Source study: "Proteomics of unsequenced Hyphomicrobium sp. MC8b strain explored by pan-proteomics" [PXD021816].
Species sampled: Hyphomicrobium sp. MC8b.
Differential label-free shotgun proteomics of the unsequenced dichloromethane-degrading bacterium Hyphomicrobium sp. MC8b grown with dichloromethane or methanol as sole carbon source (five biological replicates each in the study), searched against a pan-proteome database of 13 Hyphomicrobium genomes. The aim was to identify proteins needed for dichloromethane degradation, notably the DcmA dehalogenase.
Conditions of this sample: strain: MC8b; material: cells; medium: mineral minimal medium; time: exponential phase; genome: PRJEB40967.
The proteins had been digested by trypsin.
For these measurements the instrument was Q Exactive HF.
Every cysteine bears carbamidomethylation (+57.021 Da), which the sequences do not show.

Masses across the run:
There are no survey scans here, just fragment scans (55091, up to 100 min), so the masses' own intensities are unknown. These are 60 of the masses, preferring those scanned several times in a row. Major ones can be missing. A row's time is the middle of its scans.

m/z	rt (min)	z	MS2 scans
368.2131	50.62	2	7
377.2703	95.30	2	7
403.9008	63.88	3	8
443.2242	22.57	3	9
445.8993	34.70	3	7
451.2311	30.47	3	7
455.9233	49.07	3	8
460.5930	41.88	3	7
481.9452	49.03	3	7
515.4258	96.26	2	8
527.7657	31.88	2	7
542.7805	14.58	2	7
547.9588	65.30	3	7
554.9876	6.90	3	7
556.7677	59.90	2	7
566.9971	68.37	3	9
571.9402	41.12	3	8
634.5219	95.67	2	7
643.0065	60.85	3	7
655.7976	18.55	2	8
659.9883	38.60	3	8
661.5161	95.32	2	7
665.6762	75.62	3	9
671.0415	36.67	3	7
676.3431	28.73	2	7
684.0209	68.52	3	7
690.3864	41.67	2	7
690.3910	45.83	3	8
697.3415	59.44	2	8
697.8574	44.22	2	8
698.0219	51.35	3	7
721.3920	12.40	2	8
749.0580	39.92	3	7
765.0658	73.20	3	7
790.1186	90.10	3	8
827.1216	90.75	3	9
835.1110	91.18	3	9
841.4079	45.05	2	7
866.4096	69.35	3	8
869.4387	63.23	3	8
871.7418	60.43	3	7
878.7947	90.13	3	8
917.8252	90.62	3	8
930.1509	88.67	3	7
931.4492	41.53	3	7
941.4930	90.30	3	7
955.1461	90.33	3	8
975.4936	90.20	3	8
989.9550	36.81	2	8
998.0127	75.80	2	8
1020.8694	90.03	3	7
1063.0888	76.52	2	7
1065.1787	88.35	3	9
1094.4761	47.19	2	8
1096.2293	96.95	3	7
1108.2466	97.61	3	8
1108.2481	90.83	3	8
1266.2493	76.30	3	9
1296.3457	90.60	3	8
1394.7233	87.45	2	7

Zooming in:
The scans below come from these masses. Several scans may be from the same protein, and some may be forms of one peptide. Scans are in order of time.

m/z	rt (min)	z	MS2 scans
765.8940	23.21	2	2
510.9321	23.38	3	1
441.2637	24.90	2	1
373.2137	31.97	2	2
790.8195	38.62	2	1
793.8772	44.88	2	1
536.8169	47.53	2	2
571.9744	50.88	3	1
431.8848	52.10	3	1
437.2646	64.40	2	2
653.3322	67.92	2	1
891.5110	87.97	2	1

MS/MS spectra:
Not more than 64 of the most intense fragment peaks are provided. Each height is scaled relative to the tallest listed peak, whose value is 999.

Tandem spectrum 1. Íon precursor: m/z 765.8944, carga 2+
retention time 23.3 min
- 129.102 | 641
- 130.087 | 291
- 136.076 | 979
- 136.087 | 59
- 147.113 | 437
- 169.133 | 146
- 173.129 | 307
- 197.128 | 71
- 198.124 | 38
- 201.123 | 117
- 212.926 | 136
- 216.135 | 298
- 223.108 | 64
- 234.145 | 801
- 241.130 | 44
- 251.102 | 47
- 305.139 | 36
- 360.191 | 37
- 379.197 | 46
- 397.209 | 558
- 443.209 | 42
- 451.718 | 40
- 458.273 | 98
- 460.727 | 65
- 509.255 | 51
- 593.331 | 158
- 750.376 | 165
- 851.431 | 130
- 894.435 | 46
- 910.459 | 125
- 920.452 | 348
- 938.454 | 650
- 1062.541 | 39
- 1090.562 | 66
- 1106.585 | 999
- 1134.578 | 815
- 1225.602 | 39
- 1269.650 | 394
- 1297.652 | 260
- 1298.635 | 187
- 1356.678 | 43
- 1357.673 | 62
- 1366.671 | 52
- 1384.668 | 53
Annotated peaks:
147.11 y1
234.15 y2
397.21 y3
593.33 y5
910.46 y8
201.12 b2
458.27 b4
750.38 b6
851.43 b7
938.45 b8
1134.58 b10
1297.65 b11
1384.67 b12
129.10 y1-H2O
130.09 y1-NH3
216.14 y2-H2O
379.20 y3-H2O
920.45 b8-H2O
460.73 b8-H2O 2+
509.26 b9-H2O 2+
1366.67 b12-H2O
173.13 a2
1106.59 a10
1269.65 a11
1356.68 a12
169.13 internal PV-CO
197.13 internal PV
223.11 internal YS-CO
251.10 internal YS
360.19 internal PVY
136.08 imm Y
1357.67 a12 13C
Leading candidate: TVTRYETSPVYSK
Probability correct: 0.99
From: Enamine deaminase RidA, house cleaning of reactive enamine intermediates, YjgF/YER057c/UK114 family (SAMN04488557_1801, A0A1I7NEA3, Hyphomicrobium facile)

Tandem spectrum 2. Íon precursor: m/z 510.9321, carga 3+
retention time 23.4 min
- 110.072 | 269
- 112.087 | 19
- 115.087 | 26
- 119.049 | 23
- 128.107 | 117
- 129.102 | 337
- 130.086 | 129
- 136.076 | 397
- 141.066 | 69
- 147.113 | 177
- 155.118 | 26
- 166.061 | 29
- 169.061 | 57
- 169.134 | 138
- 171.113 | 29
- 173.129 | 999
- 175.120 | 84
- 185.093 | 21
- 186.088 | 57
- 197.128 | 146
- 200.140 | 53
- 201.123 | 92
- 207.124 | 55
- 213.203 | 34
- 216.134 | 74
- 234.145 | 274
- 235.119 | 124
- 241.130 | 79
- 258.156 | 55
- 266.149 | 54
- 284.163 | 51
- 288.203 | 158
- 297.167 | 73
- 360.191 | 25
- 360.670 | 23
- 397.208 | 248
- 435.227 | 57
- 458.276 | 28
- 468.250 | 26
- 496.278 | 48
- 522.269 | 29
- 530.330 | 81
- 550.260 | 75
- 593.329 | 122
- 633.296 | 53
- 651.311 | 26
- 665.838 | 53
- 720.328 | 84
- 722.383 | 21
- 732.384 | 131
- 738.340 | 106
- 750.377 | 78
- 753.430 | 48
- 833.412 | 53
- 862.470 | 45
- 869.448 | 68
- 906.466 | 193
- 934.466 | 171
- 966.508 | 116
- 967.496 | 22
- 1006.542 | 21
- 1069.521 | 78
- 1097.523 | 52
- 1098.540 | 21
The same neutral mass as scan 1, in a different charge state and at about the same time. Shared peaks include scan 1's b2, b4, b6, y1, y2, y3 and y5.
Annotated peaks:
147.11 y1
234.15 y2
397.21 y3
496.28 y4
593.33 y5
297.17 y5 2+
665.84 y11 2+
201.12 b2
458.28 b4
750.38 b6
129.10 y1-H2O
130.09 y1-NH3
216.13 y2-H2O
284.16 b3-H2O
833.41 b7-H2O
173.13 a2
722.38 a6
169.13 internal PV-CO
185.09 internal SP
197.13 internal PV
258.16 internal TR
360.19 internal PVY
550.26 internal TRYE
112.09 imm R-NH3
136.08 imm Y
Leading candidate: TVTRYETSPVYSK
Probability correct: 0.99
From: Enamine deaminase RidA, house cleaning of reactive enamine intermediates, YjgF/YER057c/UK114 family (SAMN04488557_1801, A0A1I7NEA3, Hyphomicrobium facile)

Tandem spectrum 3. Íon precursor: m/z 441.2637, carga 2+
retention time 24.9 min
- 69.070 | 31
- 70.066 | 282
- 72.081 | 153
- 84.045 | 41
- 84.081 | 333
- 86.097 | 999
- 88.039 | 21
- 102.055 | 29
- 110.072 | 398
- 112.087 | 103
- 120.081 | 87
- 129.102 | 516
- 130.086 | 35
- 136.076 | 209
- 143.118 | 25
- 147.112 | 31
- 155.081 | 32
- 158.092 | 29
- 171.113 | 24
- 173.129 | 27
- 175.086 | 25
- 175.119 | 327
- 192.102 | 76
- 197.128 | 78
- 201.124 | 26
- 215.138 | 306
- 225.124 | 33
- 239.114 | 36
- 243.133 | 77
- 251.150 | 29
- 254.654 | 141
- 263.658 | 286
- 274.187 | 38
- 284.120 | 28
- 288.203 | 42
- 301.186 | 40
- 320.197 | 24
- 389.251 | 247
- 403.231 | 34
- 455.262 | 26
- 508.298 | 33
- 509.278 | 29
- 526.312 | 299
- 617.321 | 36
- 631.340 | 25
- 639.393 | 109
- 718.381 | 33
Annotated peaks:
175.12 y1
288.20 y2
389.25 y3
526.31 y4
263.66 y4 2+
639.39 y5
320.20 y5 2+
243.13 b2
158.09 y1-NH3
508.30 y4-H2O
509.28 y4-NH3
254.65 y4-H2O 2+
225.12 b2-H2O
102.06 a1
215.14 a2
239.11 internal HT
251.15 internal IH
84.05 imm E-H2O
86.10 imm L/I
110.07 imm H
112.09 imm R-NH3
Leading candidate: ELIHTIR
Probability correct: 0.98
From: Two-component system, OmpR family, response regulator (SAMN04488557_3191, A0A1I7NS46, Hyphomicrobium facile)

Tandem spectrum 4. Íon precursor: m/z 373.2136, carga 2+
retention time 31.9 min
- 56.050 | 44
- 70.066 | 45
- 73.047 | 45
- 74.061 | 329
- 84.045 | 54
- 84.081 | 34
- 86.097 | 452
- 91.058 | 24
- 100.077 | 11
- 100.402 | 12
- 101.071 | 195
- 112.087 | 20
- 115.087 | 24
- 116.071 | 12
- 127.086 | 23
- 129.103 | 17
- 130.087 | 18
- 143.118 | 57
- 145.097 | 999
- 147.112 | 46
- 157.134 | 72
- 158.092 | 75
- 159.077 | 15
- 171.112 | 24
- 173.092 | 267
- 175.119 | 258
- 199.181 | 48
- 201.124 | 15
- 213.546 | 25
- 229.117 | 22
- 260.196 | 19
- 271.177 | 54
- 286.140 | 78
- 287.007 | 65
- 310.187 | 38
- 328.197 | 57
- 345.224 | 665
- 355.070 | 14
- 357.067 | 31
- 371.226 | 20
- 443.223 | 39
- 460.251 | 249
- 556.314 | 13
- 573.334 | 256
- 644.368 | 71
Annotated peaks:
175.12 y1
345.22 y3
460.25 y4
573.33 y5
644.37 y6
173.09 b2
158.09 y1-NH3
328.20 y3-NH3
443.22 y4-NH3
74.06 a1
145.10 a2
143.12 internal VA-CO
171.11 internal VA
201.12 internal LD-CO
229.12 internal LD
286.14 internal DVA
86.10 imm L/I
112.09 imm R-NH3
Leading candidate: TALDVAR
Probability correct: 0.90
From: Heme chaperone HemW (HYPDE_40823, N0B9Y5, Hyphomicrobium denitrificans)

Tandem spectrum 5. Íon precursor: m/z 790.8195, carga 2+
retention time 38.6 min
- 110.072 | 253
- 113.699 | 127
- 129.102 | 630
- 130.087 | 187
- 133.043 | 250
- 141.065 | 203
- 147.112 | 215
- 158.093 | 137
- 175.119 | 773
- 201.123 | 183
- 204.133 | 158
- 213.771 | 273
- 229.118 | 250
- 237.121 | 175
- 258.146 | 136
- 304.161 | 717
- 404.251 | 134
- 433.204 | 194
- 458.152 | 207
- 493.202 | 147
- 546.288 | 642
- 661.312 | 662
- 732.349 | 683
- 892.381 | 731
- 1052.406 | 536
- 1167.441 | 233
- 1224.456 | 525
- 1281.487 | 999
Annotated peaks: nothing assigned
Leading candidate: no confident match

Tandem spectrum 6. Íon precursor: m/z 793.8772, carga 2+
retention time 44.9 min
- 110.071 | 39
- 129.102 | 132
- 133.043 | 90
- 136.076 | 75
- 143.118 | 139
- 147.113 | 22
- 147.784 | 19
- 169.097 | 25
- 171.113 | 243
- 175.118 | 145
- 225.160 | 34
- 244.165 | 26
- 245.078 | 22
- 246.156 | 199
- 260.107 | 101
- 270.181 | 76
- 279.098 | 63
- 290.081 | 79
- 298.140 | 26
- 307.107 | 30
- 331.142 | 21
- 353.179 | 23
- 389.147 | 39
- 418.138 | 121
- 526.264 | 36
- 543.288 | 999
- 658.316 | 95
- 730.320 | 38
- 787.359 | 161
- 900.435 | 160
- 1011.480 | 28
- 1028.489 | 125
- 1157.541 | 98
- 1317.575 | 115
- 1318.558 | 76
Annotated peaks:
175.12 y1
246.16 y2
543.29 y5
658.32 y6
787.36 y7
900.44 y8
1028.49 y9
1157.54 y10
1317.58 y11
171.11 b2
270.18 b3
526.26 y5-NH3
1011.48 y9-NH3
143.12 a2
169.10 internal PA
245.08 internal ED
260.11 internal VC
290.08 internal CE
298.14 internal PAE
331.14 internal AVC
389.15 internal VCE
418.14 internal CEQ
133.04 imm C(cam)
Leading candidate: VAVCEQLEDPAEAR
Probability correct: 0.99
From: DNA mismatch repair protein MutS (mutS, A0A1I7NTT4, Hyphomicrobium facile)

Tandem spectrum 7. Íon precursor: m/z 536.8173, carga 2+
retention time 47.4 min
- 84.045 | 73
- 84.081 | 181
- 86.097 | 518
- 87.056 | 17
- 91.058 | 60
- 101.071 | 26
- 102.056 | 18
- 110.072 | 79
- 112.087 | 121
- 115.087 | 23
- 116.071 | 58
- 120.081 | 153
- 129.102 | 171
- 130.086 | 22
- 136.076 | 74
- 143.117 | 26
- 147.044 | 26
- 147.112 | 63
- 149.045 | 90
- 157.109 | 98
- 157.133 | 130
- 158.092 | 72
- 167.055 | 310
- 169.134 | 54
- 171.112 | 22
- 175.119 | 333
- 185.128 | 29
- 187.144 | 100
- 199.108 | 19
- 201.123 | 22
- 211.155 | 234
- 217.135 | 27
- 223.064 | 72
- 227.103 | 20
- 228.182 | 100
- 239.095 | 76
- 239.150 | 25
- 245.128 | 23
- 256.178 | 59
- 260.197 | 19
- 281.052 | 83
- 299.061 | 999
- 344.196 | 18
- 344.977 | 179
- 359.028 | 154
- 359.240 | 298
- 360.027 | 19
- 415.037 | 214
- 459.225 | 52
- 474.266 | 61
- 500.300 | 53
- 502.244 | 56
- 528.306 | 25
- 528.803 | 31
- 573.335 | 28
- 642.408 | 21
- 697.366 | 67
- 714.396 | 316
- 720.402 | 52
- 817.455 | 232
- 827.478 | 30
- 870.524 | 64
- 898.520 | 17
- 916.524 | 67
Annotated peaks:
175.12 y1
359.24 y3
474.27 y4
573.34 y5
720.40 y6
817.46 y7
916.52 y8
256.18 b2
500.30 b4
714.40 b6
827.48 b7
898.52 b8
157.11 y1-H2O
158.09 y1-NH3
239.15 b2-NH3
697.37 b6-NH3
228.18 a2
870.52 a8
528.31 p-NH3 2+
344.20 internal VPF
459.23 internal PFVD
86.10 imm L/I
112.09 imm R-NH3
120.08 imm F
528.80 p-NH3 2+ 13C
Leading candidate: RVPFVDLAR
Probability correct: 0.99
From: DNA replication and repair protein RecF (recF, N0AZV7, Hyphomicrobium denitrificans)

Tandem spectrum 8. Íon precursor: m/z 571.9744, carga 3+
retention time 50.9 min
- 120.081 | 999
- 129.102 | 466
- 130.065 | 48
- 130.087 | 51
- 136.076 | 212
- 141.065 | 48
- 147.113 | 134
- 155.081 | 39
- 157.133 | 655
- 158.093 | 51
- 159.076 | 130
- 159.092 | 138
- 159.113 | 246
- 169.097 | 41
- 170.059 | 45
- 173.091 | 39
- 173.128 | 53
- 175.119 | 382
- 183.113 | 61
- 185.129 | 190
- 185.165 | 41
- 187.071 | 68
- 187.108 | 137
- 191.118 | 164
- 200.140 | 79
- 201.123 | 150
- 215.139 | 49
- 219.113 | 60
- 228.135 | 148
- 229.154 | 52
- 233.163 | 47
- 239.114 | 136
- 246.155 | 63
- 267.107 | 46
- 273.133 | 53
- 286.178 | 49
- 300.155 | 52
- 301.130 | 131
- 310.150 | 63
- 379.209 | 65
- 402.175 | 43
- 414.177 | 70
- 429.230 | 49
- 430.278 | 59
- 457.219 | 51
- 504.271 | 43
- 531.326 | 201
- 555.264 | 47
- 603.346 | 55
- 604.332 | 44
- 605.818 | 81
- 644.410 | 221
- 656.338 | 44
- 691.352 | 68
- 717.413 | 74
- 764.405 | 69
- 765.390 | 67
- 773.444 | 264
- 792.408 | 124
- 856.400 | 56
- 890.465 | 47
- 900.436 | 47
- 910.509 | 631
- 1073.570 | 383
Annotated peaks:
175.12 y1
246.16 y2
430.28 y4
531.33 y5
644.41 y6
773.44 y7
910.51 y8
1073.57 y9
605.82 y10 2+
656.34 y11 2+
765.39 y13 2+
185.13 b2
158.09 y1-NH3
157.13 a2
155.08 internal AT-H2O
173.09 internal AT
191.12 internal FA-CO
215.14 internal LT
219.11 internal FA
239.11 internal TH
267.11 internal HE
273.13 internal HY-CO
286.18 internal LTA
301.13 internal HY
310.15 internal ATH
402.18 internal THY
457.22 internal FATH
120.08 imm F
136.08 imm Y
Leading candidate: ALFATHYHELTALAR
Probability correct: 0.99
From: DNA mismatch repair protein MutS (mutS, A0A1I7NTT4, Hyphomicrobium facile)

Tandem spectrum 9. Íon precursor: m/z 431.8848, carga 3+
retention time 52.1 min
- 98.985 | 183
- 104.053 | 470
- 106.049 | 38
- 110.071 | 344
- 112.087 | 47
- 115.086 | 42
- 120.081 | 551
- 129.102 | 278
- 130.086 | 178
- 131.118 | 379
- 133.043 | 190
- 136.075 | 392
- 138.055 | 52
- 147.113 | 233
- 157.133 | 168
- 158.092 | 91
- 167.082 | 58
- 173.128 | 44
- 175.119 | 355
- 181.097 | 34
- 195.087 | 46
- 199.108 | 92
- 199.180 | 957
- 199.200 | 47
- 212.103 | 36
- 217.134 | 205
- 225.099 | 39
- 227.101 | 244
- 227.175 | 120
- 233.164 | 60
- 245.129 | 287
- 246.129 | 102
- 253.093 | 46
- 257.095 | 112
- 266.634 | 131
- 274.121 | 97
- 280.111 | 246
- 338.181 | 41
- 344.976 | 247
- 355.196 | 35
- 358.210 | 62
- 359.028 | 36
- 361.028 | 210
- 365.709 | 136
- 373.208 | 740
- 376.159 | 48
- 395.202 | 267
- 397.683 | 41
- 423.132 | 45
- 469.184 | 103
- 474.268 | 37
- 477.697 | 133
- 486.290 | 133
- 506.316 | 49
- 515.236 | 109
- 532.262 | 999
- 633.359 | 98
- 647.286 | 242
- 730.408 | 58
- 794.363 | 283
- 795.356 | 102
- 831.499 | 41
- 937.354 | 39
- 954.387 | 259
Annotated peaks:
175.12 y1
338.18 y2
395.20 y3
532.26 y4
266.63 y4 2+
647.29 y5
794.36 y6
397.68 y6 2+
954.39 y7
477.70 y7 2+
227.18 b2
158.09 y1-NH3
515.24 y4-NH3
937.35 y7-NH3
469.18 y7-NH3 2+
199.18 a2
195.09 internal HG
225.10 internal DH-CO
246.13 internal LC-CO
253.09 internal DH
274.12 internal LC
423.13 internal CFD
110.07 imm H
112.09 imm R-NH3
120.08 imm F
133.04 imm C(cam)
136.08 imm Y
Leading candidate: LILCFDHGYR
Probability correct: 0.99
From: DNA replication and repair protein RecF (recF, N0AZV7, Hyphomicrobium denitrificans)

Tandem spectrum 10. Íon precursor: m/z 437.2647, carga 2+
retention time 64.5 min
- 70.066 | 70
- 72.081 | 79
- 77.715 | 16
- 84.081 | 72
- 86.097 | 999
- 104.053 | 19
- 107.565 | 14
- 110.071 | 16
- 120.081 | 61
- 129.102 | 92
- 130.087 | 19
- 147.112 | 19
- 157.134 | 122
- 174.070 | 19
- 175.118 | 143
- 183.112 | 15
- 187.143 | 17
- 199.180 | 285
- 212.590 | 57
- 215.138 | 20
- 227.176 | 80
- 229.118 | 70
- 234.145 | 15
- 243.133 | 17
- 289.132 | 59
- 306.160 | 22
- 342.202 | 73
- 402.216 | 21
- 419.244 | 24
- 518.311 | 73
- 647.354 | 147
Annotated peaks:
175.12 y1
306.16 y2
419.24 y3
518.31 y4
647.35 y5
227.18 b2
289.13 y2-NH3
402.22 y3-NH3
199.18 a2
215.14 internal LE-CO
229.12 internal EV
243.13 internal LE
342.20 internal LEV
72.08 imm V
86.10 imm L/I
104.05 imm M
Leading candidate: LLEVLMR
Probability correct: 0.98
From: Two-component system, OmpR family, response regulator (SAMN04488557_3191, A0A1I7NS46, Hyphomicrobium facile)

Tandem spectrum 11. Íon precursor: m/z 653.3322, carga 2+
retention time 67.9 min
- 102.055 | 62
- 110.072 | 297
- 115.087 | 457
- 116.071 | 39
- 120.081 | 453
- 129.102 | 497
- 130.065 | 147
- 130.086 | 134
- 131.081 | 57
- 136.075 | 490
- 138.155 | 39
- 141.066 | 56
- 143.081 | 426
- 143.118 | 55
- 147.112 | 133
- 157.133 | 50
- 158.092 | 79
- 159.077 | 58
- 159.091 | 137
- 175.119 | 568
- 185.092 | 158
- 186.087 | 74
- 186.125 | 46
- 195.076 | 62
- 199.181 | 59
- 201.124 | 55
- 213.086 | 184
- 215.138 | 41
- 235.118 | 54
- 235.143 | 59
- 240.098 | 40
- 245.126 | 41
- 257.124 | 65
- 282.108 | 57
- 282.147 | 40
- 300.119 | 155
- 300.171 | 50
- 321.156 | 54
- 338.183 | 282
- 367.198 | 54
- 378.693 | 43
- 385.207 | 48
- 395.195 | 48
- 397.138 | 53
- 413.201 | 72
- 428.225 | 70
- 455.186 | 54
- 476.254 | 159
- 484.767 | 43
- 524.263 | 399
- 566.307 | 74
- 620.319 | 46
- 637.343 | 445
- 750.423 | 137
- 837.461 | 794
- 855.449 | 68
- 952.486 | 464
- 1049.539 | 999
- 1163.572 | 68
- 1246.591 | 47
Annotated peaks:
175.12 y1
338.18 y2
524.26 y3
637.34 y4
750.42 y5
837.46 y6
952.49 y7
1049.54 y8
1163.57 y9
143.08 b2
257.12 b3
158.09 y1-NH3
321.16 y2-NH3
620.32 y4-NH3
240.10 b3-NH3
115.09 a2
185.09 internal PD-CO
186.09 internal AN
201.12 internal SL
213.09 internal PD
282.11 internal PDS-H2O
300.12 internal PDS
300.17 internal LW
413.20 internal PDSL
136.08 imm Y
159.09 imm W
Leading candidate: AANPDSLLWYR
Probability correct: 0.99
From: DNA mismatch repair protein MutS (mutS, A0A1I7NTT4, Hyphomicrobium facile)

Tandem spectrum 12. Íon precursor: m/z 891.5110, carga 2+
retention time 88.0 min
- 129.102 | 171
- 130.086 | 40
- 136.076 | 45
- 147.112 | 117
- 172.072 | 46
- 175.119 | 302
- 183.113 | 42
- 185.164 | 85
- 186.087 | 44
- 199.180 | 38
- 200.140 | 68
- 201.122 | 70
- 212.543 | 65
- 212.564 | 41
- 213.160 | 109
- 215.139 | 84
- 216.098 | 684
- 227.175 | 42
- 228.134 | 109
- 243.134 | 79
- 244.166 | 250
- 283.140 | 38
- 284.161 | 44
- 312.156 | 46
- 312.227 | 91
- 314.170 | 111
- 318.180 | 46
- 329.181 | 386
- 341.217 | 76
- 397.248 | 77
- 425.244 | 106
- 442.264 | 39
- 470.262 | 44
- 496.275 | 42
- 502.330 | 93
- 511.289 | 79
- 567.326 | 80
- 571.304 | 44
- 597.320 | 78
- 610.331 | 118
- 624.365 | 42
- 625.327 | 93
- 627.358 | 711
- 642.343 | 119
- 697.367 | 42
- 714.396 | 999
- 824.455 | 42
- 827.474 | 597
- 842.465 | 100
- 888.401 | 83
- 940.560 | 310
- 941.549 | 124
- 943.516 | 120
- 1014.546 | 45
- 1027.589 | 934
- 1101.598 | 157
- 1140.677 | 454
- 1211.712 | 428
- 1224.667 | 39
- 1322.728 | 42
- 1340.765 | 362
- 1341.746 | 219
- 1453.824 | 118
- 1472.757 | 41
Annotated peaks:
175.12 y1
627.36 y6
714.40 y7
827.47 y8
940.56 y9
1027.59 y10
1140.68 y11
1211.71 y12
1340.77 y13
1453.82 y14
216.10 b2
329.18 b3
442.26 b4
571.30 b5
642.34 b6
842.47 b8
610.33 y6-NH3
697.37 y7-NH3
1322.73 y13-H2O
312.16 b3-NH3
425.24 b4-NH3
625.33 b6-NH3
824.46 b8-H2O
183.11 internal LS-H2O
186.09 internal GQ
199.18 internal LL-CO
200.14 internal NL-CO
201.12 internal LS
215.14 internal LE-CO
227.18 internal LL
228.13 internal NL
243.13 internal LE
283.14 internal PGQ
314.17 internal LEA
341.22 internal NLL
470.26 internal NLLE
Leading candidate: TNLLEALSLLSPGQGLR
Probability correct: 0.99
From: DNA replication and repair protein RecF (recF, N0AZV7, Hyphomicrobium denitrificans)

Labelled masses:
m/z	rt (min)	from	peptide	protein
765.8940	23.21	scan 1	TVTRYETSPVYSK	Enamine deaminase RidA, house cleaning of reactive enamine intermediates, YjgF/YER057c/UK114 family (A0A1I7NEA3)
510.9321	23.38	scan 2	TVTRYETSPVYSK	Enamine deaminase RidA, house cleaning of reactive enamine intermediates, YjgF/YER057c/UK114 family (A0A1I7NEA3)
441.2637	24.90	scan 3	ELIHTIR	Two-component system, OmpR family, response regulator (A0A1I7NS46)
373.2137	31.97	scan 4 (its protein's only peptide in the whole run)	TALDVAR	Heme chaperone HemW (N0B9Y5) (rests on one peptide)
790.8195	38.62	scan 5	not assigned	-
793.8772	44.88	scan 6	VAVCEQLEDPAEAR	mutS
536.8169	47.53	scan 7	RVPFVDLAR	recF
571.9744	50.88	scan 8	ALFATHYHELTALAR	mutS
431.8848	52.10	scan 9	LILCFDHGYR	recF
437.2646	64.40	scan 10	LLEVLMR	Two-component system, OmpR family, response regulator (A0A1I7NS46)
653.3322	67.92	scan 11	AANPDSLLWYR	mutS
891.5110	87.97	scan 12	TNLLEALSLLSPGQGLR	recF

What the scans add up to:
- Scans 3 and 10: 2 peptides of Two-component system, OmpR family, response regulator (SAMN04488557_3191, A0A1I7NS46, Hyphomicrobium facile). These scans cover residues 158-164 and 209-215 of its 225 residues.
- Scans 6, 8 and 11: 3 peptides of DNA mismatch repair protein MutS (mutS, A0A1I7NTT4, Hyphomicrobium facile). These scans cover residues 48-58, 116-129 and 797-811 of its 943 residues.
- Scans 7, 9 and 12: 3 peptides of DNA replication and repair protein RecF (recF, N0AZV7, Hyphomicrobium denitrificans). These scans cover residues 47-72 and 195-204 of its 429 residues.